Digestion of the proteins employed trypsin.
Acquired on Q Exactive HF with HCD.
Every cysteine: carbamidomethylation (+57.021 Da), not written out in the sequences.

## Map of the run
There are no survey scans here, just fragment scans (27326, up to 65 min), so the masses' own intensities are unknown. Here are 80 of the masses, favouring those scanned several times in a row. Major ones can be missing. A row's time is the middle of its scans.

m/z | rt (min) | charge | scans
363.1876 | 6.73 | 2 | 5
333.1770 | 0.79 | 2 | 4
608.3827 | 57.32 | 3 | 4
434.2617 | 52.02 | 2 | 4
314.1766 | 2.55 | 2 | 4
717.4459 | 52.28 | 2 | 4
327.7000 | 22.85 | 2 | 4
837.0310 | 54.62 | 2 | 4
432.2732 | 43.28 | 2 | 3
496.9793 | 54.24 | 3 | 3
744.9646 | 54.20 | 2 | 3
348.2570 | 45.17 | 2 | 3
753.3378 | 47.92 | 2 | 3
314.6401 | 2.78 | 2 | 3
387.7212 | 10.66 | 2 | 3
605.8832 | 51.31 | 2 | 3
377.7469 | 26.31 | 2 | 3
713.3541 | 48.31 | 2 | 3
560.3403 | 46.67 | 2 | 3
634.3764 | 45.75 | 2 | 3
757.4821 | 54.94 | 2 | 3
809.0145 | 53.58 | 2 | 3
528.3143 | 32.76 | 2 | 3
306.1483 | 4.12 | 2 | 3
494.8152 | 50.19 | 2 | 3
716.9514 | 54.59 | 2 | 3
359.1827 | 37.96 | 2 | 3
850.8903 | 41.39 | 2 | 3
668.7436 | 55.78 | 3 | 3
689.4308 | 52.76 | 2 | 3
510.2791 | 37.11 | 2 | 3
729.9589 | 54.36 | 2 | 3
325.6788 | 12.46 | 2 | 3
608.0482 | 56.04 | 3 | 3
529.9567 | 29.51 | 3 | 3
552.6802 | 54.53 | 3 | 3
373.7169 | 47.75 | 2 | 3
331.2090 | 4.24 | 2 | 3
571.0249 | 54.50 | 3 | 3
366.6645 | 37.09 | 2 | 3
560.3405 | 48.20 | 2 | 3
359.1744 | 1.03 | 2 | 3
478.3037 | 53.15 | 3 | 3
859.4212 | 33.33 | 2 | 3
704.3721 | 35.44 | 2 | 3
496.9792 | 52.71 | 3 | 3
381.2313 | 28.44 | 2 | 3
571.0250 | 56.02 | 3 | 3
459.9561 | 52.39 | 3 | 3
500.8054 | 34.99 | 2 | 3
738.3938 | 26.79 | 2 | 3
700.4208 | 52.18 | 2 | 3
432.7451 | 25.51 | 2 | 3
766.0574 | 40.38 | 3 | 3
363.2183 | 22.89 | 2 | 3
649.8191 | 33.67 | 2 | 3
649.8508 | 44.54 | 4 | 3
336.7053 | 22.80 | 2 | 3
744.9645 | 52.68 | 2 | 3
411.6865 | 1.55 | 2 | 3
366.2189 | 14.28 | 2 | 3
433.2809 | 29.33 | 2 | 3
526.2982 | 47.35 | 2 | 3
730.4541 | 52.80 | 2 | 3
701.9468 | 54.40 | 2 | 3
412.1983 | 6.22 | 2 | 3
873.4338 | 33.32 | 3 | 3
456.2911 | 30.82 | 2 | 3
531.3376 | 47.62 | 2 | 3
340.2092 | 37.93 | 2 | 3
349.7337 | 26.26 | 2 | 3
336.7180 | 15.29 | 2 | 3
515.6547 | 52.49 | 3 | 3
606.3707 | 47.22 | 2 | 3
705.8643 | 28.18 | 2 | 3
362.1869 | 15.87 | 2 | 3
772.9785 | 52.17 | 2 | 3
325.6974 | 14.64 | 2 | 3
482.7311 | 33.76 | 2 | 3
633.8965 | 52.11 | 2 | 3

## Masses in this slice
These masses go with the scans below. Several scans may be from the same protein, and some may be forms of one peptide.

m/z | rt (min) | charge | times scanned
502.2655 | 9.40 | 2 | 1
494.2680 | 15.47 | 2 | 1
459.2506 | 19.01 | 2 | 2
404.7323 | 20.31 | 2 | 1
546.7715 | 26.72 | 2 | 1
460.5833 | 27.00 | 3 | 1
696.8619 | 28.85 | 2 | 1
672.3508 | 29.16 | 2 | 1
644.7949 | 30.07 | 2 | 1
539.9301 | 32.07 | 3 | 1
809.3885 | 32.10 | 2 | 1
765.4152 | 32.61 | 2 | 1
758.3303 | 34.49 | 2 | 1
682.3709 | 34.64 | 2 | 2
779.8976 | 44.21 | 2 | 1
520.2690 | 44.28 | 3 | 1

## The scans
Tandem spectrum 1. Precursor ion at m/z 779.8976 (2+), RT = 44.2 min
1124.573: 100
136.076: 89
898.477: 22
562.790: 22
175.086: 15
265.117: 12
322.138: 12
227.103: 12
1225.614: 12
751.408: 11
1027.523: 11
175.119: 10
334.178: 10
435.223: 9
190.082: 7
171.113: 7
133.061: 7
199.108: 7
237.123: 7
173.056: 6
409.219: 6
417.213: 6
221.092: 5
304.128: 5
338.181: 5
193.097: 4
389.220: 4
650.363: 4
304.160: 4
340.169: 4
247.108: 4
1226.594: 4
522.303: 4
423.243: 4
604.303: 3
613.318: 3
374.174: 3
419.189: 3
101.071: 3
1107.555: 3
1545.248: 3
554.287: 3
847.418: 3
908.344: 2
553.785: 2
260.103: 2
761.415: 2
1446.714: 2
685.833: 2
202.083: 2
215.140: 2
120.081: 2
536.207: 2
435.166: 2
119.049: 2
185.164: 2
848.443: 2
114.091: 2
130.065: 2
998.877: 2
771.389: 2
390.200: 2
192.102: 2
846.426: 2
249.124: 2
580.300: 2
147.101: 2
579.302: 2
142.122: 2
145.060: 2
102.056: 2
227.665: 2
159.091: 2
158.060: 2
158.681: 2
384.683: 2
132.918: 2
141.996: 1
Fragment assignments: {"175.119": "y1 +R", "338.181": "y2 +Y", "409.219": "y3 +A", "522.303": "y4 +L", "650.363": "y5 +Q", "751.408": "y6 +T", "898.477": "y7 +F", "1027.523": "y8 +E", "1124.573": "y9 +P", "562.790": "y9(2+)", "1225.614": "y10 +T", "613.318": "y10(2+)", "171.113": "b2 +LG", "334.178": "b3 +Y", "435.223": "b4 +T", "1107.555": "y9-NH3", "553.785": "y9-H2O(2+)", "604.303": "y10-H2O(2+)", "685.833": "y11-H2O(2+)", "417.213": "b4-H2O", "771.389": "parent-NH3(2+)", "193.097": "internal GY-CO", "199.108": "internal TP", "221.092": "internal GY", "227.103": "internal PE", "237.123": "internal YT-CO", "247.108": "internal YT-H2O", "249.124": "internal FT", "265.117": "internal YT", "304.128": "internal GYT-H2O", "322.138": "internal GYT", "101.071": "immonium Q", "102.056": "immonium E", "120.081": "immonium F", "136.076": "immonium Y", "554.287": "y9-H2O(2+)+i"}
Best candidate: LGYTPEFTQLAYR
Posterior probability: 0.99

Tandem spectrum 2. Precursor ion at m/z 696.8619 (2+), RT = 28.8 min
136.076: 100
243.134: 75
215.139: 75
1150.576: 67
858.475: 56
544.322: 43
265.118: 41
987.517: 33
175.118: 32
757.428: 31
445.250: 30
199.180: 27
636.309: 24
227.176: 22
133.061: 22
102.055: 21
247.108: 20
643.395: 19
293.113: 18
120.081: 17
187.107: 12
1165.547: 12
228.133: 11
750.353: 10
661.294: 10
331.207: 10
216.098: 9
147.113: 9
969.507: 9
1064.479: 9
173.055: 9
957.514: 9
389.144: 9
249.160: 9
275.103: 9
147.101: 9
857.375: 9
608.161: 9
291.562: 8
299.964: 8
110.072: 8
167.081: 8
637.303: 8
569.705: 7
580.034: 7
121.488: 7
Fragment assignments: {"175.118": "y1 +R", "331.207": "y3 +GV", "445.250": "y4 +N", "544.322": "y5 +V", "757.428": "y7 +NV", "858.475": "y8 +T", "987.517": "y9 +E", "1150.576": "y10 +Y", "243.134": "b2 +LE", "969.507": "y9-H2O", "215.139": "a2", "216.098": "internal TN", "265.118": "internal EY-CO", "275.103": "internal EY-H2O", "293.113": "internal EY", "102.055": "immonium E", "136.076": "immonium Y"}
Best candidate: LEYETNVVNGVR
Posterior probability: 0.99

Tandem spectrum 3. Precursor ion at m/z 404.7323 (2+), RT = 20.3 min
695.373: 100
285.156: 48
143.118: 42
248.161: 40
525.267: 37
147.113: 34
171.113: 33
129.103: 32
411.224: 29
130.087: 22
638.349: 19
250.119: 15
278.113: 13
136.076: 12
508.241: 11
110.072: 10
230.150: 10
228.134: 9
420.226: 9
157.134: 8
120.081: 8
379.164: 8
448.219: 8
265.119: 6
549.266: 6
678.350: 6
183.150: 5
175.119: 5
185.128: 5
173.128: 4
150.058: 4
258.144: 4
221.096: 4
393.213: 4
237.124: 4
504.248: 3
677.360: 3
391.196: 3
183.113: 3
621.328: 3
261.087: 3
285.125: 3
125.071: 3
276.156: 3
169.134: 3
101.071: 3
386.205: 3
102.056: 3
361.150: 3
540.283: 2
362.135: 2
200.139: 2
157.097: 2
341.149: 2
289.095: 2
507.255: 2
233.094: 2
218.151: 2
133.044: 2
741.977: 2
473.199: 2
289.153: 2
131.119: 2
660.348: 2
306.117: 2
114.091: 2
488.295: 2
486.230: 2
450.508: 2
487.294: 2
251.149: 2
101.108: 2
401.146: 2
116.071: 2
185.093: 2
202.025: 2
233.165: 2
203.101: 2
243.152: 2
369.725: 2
Fragment assignments: {"147.113": "y1 +K", "248.161": "y2 +T", "411.224": "y3 +Y", "525.267": "y4 +N", "638.349": "y5 +I", "695.373": "y6 +G", "171.113": "b2 +LG", "129.103": "y1-H2O", "130.087": "y1-NH3", "230.150": "y2-H2O", "393.213": "y3-H2O", "507.255": "y4-H2O", "508.241": "y4-NH3", "621.328": "y5-NH3", "677.360": "y6-H2O", "678.350": "y6-NH3", "143.118": "a2", "200.139": "internal IN-CO", "228.134": "internal IN", "237.124": "internal YT-CO", "250.119": "internal NY-CO", "265.119": "internal YT", "278.113": "internal NY", "285.156": "internal GIN", "361.150": "internal NYT-H2O", "379.164": "internal NYT", "391.196": "internal INY", "448.219": "internal GINY", "101.108": "immonium K", "136.076": "immonium Y"}
Best candidate: LGINYTK
Posterior probability: 0.99

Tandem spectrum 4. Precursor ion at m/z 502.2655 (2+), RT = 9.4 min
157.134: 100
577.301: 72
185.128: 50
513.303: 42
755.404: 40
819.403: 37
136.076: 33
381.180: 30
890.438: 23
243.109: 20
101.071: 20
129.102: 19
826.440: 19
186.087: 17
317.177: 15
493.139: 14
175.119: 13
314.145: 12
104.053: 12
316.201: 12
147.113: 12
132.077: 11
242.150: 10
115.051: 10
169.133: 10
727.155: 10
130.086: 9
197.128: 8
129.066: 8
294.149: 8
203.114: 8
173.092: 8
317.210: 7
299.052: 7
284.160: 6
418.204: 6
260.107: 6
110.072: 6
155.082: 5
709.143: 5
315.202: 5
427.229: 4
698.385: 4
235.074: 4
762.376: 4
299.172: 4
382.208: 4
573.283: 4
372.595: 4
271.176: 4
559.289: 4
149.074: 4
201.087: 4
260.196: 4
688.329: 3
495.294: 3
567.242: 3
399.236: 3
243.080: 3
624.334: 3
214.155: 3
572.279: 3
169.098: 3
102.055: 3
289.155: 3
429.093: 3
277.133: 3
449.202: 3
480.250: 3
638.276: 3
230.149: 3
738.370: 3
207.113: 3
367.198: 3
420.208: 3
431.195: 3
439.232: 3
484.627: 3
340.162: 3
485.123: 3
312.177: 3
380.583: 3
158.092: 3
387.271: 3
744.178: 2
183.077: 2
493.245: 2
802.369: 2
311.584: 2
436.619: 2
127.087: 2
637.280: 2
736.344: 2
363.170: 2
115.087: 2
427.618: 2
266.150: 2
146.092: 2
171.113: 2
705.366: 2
Fragment assignments: {"147.113": "y1 +K", "294.149": "y2 +M(ox)", "381.180": "y3 +S", "480.250": "y4 +V", "577.301": "y5 +P", "289.155": "y5(2+)", "705.366": "y6 +Q", "762.376": "y7 +G", "819.403": "y8 +G", "890.438": "y9 +A", "185.128": "b2 +LA", "242.150": "b3 +G", "299.172": "b4 +G", "427.229": "b5 +Q", "129.102": "y1-H2O", "130.086": "y1-NH3", "230.149": "y2-CH4SO", "363.170": "y3-H2O", "513.303": "y5-CH4SO", "559.289": "y5-H2O", "688.329": "y6-NH3", "698.385": "y7-CH4SO", "755.404": "y8-CH4SO", "802.369": "y8-NH3", "826.440": "y9-CH4SO", "157.134": "a2", "214.155": "a3", "271.176": "a4", "399.236": "a5", "115.051": "internal GG", "129.066": "internal AG", "158.092": "internal GQ-CO", "169.133": "internal PV-CO", "186.087": "internal GQ", "197.128": "internal PV", "235.074": "internal SM(ox)", "243.109": "internal GGQ", "266.150": "internal PVS-H2O", "284.160": "internal PVS", "314.145": "internal AGGQ", "340.162": "internal GGQP", "382.208": "internal GQPV", "431.195": "internal PVSM(ox)", "101.071": "immonium Q", "104.053": "immonium M"}
Best candidate: LAGGQPVSM(ox)K
Posterior probability: 0.99

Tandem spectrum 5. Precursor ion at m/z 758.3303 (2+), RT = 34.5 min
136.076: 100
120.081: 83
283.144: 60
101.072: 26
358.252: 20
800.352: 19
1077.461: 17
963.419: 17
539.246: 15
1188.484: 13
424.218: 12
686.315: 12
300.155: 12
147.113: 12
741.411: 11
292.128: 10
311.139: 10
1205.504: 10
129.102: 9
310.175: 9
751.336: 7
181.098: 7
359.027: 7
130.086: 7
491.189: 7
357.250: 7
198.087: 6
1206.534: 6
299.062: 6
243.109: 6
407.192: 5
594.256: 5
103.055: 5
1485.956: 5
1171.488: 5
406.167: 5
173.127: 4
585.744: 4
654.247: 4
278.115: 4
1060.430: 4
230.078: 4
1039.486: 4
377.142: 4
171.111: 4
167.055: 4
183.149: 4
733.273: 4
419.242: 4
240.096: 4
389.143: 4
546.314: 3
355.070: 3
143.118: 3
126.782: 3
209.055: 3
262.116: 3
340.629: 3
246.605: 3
Fragment assignments: {"147.113": "y1 +K", "310.175": "y2 +Y", "424.218": "y3 +N", "539.246": "y4 +D", "686.315": "y5 +F", "800.352": "y6 +N", "963.419": "y7 +Y", "1077.461": "y8 +N", "1205.504": "y9 +Q", "311.139": "b2 +FY", "129.102": "y1-H2O", "130.086": "y1-NH3", "407.192": "y3-NH3", "1060.430": "y8-NH3", "594.256": "y9-H2O(2+)", "1188.484": "b9-H2O", "283.144": "a2", "230.078": "internal DN", "243.109": "internal QN", "262.116": "internal NF", "278.115": "internal NY", "292.128": "internal YQ", "377.142": "internal NFD", "491.189": "internal NFDN", "101.072": "immonium Q", "120.081": "immonium F", "136.076": "immonium Y"}
Best candidate: FYQNYNFDNYK
Posterior probability: 0.99

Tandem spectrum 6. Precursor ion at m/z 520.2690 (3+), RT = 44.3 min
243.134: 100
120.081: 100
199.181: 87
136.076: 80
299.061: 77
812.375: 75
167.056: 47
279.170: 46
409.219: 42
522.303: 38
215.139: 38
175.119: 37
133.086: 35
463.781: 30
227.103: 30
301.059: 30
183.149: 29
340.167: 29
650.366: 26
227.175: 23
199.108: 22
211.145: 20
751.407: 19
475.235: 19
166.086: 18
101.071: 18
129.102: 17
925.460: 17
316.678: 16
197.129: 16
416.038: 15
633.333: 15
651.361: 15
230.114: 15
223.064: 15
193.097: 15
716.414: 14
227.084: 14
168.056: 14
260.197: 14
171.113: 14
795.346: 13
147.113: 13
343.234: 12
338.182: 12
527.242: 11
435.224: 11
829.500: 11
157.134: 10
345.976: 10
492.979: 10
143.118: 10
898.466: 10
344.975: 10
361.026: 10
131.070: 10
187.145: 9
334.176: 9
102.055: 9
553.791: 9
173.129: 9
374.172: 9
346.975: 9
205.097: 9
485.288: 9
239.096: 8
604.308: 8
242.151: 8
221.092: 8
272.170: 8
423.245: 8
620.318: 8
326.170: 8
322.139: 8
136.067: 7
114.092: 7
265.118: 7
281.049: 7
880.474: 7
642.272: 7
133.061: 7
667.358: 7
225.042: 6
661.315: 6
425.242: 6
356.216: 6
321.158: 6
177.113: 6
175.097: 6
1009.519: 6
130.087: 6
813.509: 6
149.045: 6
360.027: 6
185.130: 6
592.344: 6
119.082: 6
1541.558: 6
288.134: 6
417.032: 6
Same neutral mass as scan 1, at another charge and at about the same time. Recurring here: scan 1's b3, b4, y1, y2, y3, y4, y5 and y6.
Fragment assignments: {"175.119": "y1 +R", "338.182": "y2 +Y", "409.219": "y3 +A", "522.303": "y4 +L", "650.366": "y5 +Q", "751.407": "y6 +T", "171.113": "b2 +LG", "334.176": "b3 +Y", "435.224": "b4 +T", "661.315": "b6 +PE", "321.158": "y2-NH3", "633.333": "y5-NH3", "880.474": "y7-H2O", "1009.519": "y8-H2O", "553.791": "y9-H2O(2+)", "604.308": "y10-H2O(2+)", "143.118": "a2", "322.139": "internal GYT", "374.172": "internal PEF", "101.071": "immonium Q", "102.055": "immonium E", "120.081": "immonium F", "136.076": "immonium Y"}
Best candidate: LGYTPEFTQLAYR
Posterior probability: 0.99

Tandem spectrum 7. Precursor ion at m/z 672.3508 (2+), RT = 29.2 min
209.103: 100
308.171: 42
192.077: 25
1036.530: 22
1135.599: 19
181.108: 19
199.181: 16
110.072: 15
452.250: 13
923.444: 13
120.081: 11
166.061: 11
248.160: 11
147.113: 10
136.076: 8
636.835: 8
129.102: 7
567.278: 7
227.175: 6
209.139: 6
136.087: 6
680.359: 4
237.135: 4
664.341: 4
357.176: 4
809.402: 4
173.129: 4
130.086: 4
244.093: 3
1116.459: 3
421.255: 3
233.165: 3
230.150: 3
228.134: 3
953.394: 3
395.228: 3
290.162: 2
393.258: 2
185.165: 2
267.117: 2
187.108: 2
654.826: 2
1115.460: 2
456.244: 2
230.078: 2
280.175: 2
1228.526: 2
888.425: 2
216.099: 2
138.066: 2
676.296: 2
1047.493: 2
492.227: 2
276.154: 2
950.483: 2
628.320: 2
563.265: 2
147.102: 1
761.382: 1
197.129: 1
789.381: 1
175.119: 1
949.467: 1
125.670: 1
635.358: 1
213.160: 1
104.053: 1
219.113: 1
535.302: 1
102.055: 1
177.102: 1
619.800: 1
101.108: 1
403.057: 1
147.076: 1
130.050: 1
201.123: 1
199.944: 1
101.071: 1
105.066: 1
Fragment assignments: {"147.113": "y1 +K", "248.160": "y2 +T", "395.228": "y3 +F", "452.250": "y4 +G", "567.278": "y5 +D", "680.359": "y6 +I", "809.402": "y7 +E", "923.444": "y8 +N", "1036.530": "y9 +I", "1135.599": "y10 +V", "636.835": "y11(2+) +H", "209.103": "b2 +AH", "308.171": "b3 +V", "421.255": "b4 +I", "535.302": "b5 +N", "664.341": "b6 +E", "949.467": "b9 +IDG", "129.102": "y1-H2O", "130.086": "y1-NH3", "230.150": "y2-H2O", "628.320": "y11-NH3(2+)", "290.162": "b3-H2O", "181.108": "a2", "280.175": "a3", "393.258": "a4", "185.165": "internal VI-CO", "209.139": "internal HV-CO", "213.160": "internal VI", "216.099": "internal NE-CO", "228.134": "internal IN", "237.135": "internal HV", "244.093": "internal NE", "357.176": "internal INE", "456.244": "internal VINE", "101.108": "immonium K", "102.055": "immonium E", "110.072": "immonium H", "120.081": "immonium F"}
Best candidate: AHVINEIDGFTK
Posterior probability: 0.99

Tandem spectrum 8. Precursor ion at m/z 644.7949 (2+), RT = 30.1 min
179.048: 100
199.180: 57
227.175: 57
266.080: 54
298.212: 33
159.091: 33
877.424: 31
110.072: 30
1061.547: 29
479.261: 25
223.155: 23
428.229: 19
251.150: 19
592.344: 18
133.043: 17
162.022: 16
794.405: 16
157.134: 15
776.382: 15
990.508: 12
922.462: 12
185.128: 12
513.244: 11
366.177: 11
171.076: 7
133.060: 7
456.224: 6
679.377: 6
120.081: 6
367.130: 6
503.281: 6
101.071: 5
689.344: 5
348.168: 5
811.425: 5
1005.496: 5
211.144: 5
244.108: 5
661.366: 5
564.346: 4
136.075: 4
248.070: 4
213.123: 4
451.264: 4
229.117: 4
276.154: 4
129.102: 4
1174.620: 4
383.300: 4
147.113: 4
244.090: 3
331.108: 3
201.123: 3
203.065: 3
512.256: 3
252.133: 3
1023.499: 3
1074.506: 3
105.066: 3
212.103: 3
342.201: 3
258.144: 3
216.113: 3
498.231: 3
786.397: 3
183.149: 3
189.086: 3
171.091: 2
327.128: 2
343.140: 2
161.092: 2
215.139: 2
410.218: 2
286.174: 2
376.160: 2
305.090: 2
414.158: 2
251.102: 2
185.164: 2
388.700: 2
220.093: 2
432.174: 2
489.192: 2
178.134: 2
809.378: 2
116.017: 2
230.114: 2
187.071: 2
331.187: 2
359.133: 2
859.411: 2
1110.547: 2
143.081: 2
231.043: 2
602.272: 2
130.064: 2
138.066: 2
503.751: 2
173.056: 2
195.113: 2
Fragment assignments: {"179.048": "y1 +C", "266.080": "y2 +S", "367.130": "y3 +T", "251.150": "b2 +HI", "366.177": "b3 +D", "479.261": "b4 +L", "592.344": "b5 +L", "679.377": "b6 +S", "794.405": "b7 +D", "922.462": "b8 +Q", "512.256": "b9(2+) +T", "1110.547": "b10 +S", "248.070": "y2-H2O", "348.168": "b3-H2O", "661.366": "b6-H2O", "331.187": "b6-H2O(2+)", "388.700": "b7-H2O(2+)", "1005.496": "b9-H2O", "223.155": "a2", "451.264": "a4", "564.346": "a5", "161.092": "internal TS-CO", "171.076": "internal TS-H2O", "189.086": "internal TS", "199.180": "internal LL-CO", "201.123": "internal LS", "203.065": "internal SD", "212.103": "internal QT-H2O", "227.175": "internal LL", "229.117": "internal ID", "230.114": "internal QT", "342.201": "internal IDL", "432.174": "internal SDQT", "101.071": "immonium Q", "110.072": "immonium H", "133.043": "immonium C(cam)"}
Best candidate: HIDLLSDQTSC
Posterior probability: 0.99

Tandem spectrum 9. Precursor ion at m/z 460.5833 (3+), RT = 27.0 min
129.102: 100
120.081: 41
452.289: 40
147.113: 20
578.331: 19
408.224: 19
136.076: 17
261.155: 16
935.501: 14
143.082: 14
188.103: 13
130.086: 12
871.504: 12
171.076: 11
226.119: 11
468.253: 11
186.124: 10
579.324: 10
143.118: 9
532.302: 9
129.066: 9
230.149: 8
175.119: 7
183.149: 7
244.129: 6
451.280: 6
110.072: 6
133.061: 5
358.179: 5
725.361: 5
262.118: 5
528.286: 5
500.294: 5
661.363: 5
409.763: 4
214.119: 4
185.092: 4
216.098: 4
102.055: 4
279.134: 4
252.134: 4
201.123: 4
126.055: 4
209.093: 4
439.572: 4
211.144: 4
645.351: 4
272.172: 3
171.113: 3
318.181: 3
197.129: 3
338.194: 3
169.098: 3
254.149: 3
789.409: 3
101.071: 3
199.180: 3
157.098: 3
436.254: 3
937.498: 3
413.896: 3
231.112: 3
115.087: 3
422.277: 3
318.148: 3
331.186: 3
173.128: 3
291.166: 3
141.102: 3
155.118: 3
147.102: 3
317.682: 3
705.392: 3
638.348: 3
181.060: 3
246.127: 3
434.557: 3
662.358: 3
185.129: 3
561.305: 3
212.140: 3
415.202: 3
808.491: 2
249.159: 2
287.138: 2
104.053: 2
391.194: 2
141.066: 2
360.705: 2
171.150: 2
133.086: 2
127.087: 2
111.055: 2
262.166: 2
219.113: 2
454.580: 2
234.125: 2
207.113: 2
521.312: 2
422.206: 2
Fragment assignments: {"147.113": "y1 +K", "261.155": "y2 +N", "408.224": "y3 +F", "521.312": "y4 +I", "578.331": "y5 +G", "725.361": "y6 +M(ox)", "935.501": "y8 +PL", "468.253": "y8(2+)", "532.302": "y9(2+) +K", "216.098": "b2 +NT", "129.102": "y1-H2O", "130.086": "y1-NH3", "244.129": "y2-NH3", "391.194": "y3-NH3", "561.305": "y5-NH3", "661.363": "y6-CH4SO", "871.504": "y8-CH4SO", "436.254": "y8-CH4SO(2+)", "214.119": "b4-H2O(2+)", "638.348": "b6-NH3", "188.103": "a2", "454.580": "parent-H2O(3+)", "318.148": "internal LM(ox)G", "318.181": "internal GIF", "358.179": "internal PLM(ox)", "415.202": "internal PLM(ox)G", "528.286": "internal PLM(ox)GI", "104.053": "immonium M", "120.081": "immonium F"}
Best candidate: NTTKPLM(ox)GIFNK
Posterior probability: 0.99

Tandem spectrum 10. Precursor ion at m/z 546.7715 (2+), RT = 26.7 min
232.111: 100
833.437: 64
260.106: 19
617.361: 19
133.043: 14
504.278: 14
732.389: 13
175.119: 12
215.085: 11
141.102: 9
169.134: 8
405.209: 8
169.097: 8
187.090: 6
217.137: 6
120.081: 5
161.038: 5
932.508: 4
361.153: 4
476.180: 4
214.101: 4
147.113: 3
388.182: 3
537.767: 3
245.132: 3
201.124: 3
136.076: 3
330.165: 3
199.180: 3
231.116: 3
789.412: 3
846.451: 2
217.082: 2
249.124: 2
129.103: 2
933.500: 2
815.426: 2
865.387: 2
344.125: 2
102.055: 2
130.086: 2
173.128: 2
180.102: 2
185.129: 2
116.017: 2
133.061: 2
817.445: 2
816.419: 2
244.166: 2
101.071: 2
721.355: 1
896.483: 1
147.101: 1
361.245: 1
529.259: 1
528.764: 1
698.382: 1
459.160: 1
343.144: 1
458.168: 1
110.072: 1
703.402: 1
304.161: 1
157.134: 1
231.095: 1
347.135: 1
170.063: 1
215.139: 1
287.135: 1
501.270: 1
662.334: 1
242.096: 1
Fragment assignments: {"175.119": "y1 +R", "304.161": "y2 +E", "405.209": "y3 +T", "504.278": "y4 +V", "617.361": "y5 +I", "732.389": "y6 +D", "833.437": "y7 +T", "932.508": "y8 +V", "260.106": "b2 +CV", "361.153": "b3 +T", "476.180": "b4 +D", "287.135": "y2-NH3", "388.182": "y3-NH3", "815.426": "y7-H2O", "242.096": "b2-H2O", "343.144": "b3-H2O", "458.168": "b4-H2O", "133.043": "a1", "232.111": "a2", "537.767": "parent-H2O(2+)", "173.128": "internal VT-CO", "201.124": "internal VT", "217.082": "internal TD", "330.165": "internal TDI", "102.055": "immonium E"}
Best candidate: CVTDIVTER
Posterior probability: 0.99

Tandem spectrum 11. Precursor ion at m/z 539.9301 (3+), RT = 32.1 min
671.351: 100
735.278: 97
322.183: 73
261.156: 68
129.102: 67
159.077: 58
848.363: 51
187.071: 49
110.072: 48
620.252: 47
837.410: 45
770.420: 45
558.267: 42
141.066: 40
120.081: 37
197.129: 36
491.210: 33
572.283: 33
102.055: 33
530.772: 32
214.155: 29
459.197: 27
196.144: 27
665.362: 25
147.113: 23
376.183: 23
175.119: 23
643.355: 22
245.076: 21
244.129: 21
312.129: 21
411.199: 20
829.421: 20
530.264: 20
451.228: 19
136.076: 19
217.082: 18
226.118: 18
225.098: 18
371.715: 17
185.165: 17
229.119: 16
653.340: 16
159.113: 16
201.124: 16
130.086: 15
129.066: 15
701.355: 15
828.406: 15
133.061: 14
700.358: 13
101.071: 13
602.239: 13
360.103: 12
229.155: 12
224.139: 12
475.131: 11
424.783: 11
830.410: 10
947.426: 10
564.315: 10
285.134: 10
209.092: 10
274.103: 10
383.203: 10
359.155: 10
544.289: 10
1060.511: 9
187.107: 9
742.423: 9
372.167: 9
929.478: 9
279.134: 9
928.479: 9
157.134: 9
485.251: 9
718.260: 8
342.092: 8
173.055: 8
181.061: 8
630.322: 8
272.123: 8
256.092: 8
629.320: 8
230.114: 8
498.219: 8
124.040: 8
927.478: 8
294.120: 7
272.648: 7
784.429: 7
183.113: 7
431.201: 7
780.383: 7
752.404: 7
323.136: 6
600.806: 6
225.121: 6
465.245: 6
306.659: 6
Fragment assignments: {"147.113": "y1 +K", "261.156": "y2 +N", "376.183": "y3 +D", "491.210": "y4 +D", "620.252": "y5 +E", "735.278": "y6 +D", "848.363": "y7 +L", "947.426": "y8 +V", "1060.511": "y9 +L", "187.107": "b2 +VS", "411.199": "b4 +SH", "558.267": "b5 +F", "671.351": "b6 +L", "770.420": "b7 +V", "129.102": "y1-H2O", "130.086": "y1-NH3", "244.129": "y2-NH3", "359.155": "y3-NH3", "602.239": "y5-H2O", "718.260": "y6-NH3", "653.340": "b6-H2O", "752.404": "b7-H2O", "159.113": "a2", "383.203": "a4", "643.355": "a6", "742.423": "a7", "294.120": "internal SSH-H2O", "312.129": "internal SSH", "342.092": "internal DED-H2O", "360.103": "internal DED", "372.167": "internal SHF", "459.197": "internal SSHF", "475.131": "internal DEDD", "485.251": "internal SHFL", "102.055": "immonium E", "110.072": "immonium H", "120.081": "immonium F"}
Best candidate: VSSHFLVLDEDDNK
Posterior probability: 0.99

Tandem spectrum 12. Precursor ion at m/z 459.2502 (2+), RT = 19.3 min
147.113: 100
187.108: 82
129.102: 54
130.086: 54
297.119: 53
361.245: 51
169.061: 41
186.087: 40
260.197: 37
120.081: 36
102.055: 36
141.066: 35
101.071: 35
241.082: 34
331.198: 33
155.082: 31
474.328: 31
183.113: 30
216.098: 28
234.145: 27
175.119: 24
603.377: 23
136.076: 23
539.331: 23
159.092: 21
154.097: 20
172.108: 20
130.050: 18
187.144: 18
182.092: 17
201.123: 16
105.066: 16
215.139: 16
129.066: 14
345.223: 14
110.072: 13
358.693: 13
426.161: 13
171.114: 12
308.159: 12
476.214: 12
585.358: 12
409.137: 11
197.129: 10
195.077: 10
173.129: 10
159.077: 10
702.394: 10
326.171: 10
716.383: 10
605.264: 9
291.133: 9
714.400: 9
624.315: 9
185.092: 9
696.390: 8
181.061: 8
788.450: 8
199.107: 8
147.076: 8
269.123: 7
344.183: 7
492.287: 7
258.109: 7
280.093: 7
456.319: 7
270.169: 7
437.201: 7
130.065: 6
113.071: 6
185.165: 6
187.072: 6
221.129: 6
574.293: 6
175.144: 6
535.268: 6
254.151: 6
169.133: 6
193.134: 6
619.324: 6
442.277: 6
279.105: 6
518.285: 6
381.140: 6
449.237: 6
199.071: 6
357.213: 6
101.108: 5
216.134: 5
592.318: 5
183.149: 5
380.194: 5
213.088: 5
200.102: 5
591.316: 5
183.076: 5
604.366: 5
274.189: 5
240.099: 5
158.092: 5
Fragment assignments: {"147.113": "y1 +K", "260.197": "y2 +L", "361.245": "y3 +T", "474.328": "y4 +L", "603.377": "y5 +E", "788.450": "y7 +GQ", "187.072": "b2 +EG", "129.102": "y1-H2O", "130.086": "y1-NH3", "456.319": "y4-H2O", "585.358": "y5-H2O", "714.400": "y6-NH3", "357.213": "y6-H2O(2+)", "169.061": "b2-H2O", "297.119": "b3-H2O", "426.161": "b4-H2O", "102.055": "a1", "159.077": "a2", "326.171": "internal ELT-H2O", "344.183": "internal ELT", "101.071": "immonium Q", "101.108": "immonium K"}
Best candidate: EGQELTLK
Posterior probability: 0.99

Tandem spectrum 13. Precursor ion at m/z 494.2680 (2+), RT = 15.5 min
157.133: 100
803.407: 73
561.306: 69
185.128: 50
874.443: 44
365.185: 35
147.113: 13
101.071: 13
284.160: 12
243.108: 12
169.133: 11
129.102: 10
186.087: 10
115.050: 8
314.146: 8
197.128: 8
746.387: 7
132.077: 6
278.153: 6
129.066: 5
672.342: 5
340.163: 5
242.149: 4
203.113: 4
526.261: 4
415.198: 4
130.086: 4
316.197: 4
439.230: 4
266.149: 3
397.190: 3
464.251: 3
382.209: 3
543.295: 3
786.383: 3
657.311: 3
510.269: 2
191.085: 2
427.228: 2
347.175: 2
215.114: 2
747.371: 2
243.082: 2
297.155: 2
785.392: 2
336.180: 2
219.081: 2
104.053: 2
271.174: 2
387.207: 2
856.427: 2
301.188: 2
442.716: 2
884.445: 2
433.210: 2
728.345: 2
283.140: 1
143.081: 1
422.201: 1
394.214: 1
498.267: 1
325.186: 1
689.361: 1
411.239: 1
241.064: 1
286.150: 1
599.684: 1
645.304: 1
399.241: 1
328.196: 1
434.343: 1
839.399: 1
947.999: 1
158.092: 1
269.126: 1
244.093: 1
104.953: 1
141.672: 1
Compared with scan 4, the neutral mass is about 16.00 Da lighter. The peaks in common include scan 4's b2, b3, b5 and y1. Shifted by that mass: scan 4's y2 to 278.153, y3 to 365.185, y4 to 464.251, y5 to 561.306, y6 to 689.361.
Fragment assignments: {"147.113": "y1 +K", "278.153": "y2 +M", "365.185": "y3 +S", "464.251": "y4 +V", "561.306": "y5 +P", "689.361": "y6 +Q", "746.387": "y7 +G", "803.407": "y8 +G", "874.443": "y9 +A", "185.128": "b2 +LA", "242.149": "b3 +G", "427.228": "b5 +GQ", "129.102": "y1-H2O", "130.086": "y1-NH3", "347.175": "y3-H2O", "543.295": "y5-H2O", "672.342": "y6-NH3", "336.180": "y6-H2O(2+)", "785.392": "y8-H2O", "786.383": "y8-NH3", "856.427": "y9-H2O", "157.133": "a2", "115.050": "internal GG", "129.066": "internal AG", "158.092": "internal GQ-CO", "169.133": "internal PV-CO", "186.087": "internal GQ", "191.085": "internal SM-CO", "197.128": "internal PV", "219.081": "internal SM", "243.108": "internal GGQ", "266.149": "internal PVS-H2O", "283.140": "internal GQP", "284.160": "internal PVS", "314.146": "internal AGGQ", "325.186": "internal QPV", "340.163": "internal GGQP", "382.209": "internal GQPV", "415.198": "internal PVSM", "101.071": "immonium Q", "104.053": "immonium M"}
Best candidate: LAGGQPVSMK
Posterior probability: 0.99

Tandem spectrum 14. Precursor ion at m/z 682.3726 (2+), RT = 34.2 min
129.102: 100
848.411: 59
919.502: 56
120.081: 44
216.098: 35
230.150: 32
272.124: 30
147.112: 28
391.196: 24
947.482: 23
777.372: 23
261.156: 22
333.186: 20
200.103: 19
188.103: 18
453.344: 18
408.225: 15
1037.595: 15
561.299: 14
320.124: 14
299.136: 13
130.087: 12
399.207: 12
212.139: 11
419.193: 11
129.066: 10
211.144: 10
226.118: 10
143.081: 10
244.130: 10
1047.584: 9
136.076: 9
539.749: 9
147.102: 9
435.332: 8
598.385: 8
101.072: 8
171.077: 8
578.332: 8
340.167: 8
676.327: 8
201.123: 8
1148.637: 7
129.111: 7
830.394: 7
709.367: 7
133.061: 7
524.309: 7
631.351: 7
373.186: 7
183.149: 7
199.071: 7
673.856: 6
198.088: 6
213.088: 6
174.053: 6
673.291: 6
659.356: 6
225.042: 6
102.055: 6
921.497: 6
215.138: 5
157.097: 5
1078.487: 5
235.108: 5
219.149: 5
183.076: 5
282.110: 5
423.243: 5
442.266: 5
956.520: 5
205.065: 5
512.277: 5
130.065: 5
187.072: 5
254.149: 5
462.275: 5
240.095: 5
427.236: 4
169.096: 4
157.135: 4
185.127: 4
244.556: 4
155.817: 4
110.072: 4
Compared with scan 9, this peptide measures about 16.00 Da lighter. Shared peaks include that scan's b2, y1, y2, y3 and y5. Shifted by that mass, divided by the ion's charge: scan 9's y6 to 709.367, y8 to 919.502, y9(2+) to 524.309.
Fragment assignments: {"147.112": "y1 +K", "261.156": "y2 +N", "408.225": "y3 +F", "578.332": "y5 +GI", "709.367": "y6 +M", "919.502": "y8 +PL", "1047.584": "y9 +K", "524.309": "y9(2+)", "1148.637": "y10 +T", "216.098": "b2 +NT", "956.520": "b9", "129.102": "y1-H2O", "130.087": "y1-NH3", "244.130": "y2-NH3", "391.196": "y3-NH3", "561.299": "y5-NH3", "198.088": "b2-H2O", "199.071": "b2-NH3", "299.136": "b3-H2O", "427.236": "b4-H2O", "188.103": "a2", "673.856": "parent-NH3(2+)", "399.207": "internal PLMG", "659.356": "internal PLMGIF", "120.081": "immonium F"}
Best candidate: NTTKPLMGIFNK
Posterior probability: 0.99

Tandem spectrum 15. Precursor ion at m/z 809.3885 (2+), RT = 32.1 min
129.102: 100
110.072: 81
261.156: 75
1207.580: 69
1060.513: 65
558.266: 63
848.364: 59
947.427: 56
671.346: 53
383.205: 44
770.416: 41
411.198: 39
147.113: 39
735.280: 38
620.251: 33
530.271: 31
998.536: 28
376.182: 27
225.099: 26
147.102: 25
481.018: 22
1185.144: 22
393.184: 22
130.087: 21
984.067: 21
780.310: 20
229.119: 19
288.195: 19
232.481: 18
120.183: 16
Same neutral mass as scan 11, in a different charge state and at about the same time. Recurring here: that scan's y1, y2, y3, y5, y6, y7, y8 and y9.
Fragment assignments: {"147.113": "y1 +K", "261.156": "y2 +N", "376.182": "y3 +D", "620.251": "y5 +ED", "735.280": "y6 +D", "848.364": "y7 +L", "947.427": "y8 +V", "1060.513": "y9 +L", "1207.580": "y10 +F", "411.198": "b4", "558.266": "b5 +F", "671.346": "b6 +L", "770.416": "b7 +V", "998.536": "b9 +LD", "129.102": "y1-H2O", "130.087": "y1-NH3", "393.184": "b4-H2O", "383.205": "a4", "530.271": "a5", "225.099": "internal SH", "229.119": "internal LD", "110.072": "immonium H"}
Best candidate: VSSHFLVLDEDDNK
Posterior probability: 0.99

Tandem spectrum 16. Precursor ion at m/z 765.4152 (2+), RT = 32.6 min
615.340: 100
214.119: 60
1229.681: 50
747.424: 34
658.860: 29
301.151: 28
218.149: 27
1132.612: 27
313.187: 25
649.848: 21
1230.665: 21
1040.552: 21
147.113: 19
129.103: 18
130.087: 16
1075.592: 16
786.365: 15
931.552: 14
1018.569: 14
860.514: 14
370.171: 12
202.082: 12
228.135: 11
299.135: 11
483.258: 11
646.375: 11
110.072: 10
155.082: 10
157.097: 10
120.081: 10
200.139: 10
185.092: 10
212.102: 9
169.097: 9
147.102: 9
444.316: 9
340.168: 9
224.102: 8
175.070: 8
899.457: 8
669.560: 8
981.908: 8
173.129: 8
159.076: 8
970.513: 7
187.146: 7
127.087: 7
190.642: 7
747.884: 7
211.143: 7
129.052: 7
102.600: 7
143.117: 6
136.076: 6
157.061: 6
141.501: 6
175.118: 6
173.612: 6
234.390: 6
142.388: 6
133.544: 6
Fragment assignments: {"147.113": "y1 +K", "218.149": "y2 +A", "444.316": "y4 +II", "646.375": "y6 +SD", "747.424": "y7 +T", "860.514": "y8 +L", "931.552": "y9 +A", "1018.569": "y10 +S", "1075.592": "y11 +G", "1132.612": "y12 +G", "1229.681": "y13 +P", "615.340": "y13(2+)", "658.860": "y14(2+) +S", "214.119": "b2 +VN", "301.151": "b3 +S", "129.103": "y1-H2O", "130.087": "y1-NH3", "200.139": "y2-H2O", "649.848": "y14-H2O(2+)", "127.087": "internal PG-CO", "155.082": "internal PG", "157.097": "internal SP-CO", "159.076": "internal SA", "185.092": "internal SP", "202.082": "internal NS", "212.102": "internal PGG", "299.135": "internal NSP", "370.171": "internal PGGSA", "483.258": "internal PGGSAL"}
Best candidate: VNSPGGSALTSDIIAK
Posterior probability: 0.99

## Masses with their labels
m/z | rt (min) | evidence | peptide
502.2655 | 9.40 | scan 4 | LAGGQPVSM(ox)K
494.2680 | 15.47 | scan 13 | LAGGQPVSMK
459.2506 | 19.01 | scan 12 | EGQELTLK
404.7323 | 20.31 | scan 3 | LGINYTK
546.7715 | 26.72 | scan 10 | CVTDIVTER
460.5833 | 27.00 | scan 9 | NTTKPLM(ox)GIFNK
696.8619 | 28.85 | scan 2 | LEYETNVVNGVR
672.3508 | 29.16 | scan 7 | AHVINEIDGFTK
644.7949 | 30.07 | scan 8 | HIDLLSDQTSC
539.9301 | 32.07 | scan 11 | VSSHFLVLDEDDNK
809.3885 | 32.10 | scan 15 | VSSHFLVLDEDDNK
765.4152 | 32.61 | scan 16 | VNSPGGSALTSDIIAK
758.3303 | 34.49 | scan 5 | FYQNYNFDNYK
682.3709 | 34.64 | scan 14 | NTTKPLMGIFNK
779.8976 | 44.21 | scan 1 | LGYTPEFTQLAYR
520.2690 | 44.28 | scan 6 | LGYTPEFTQLAYR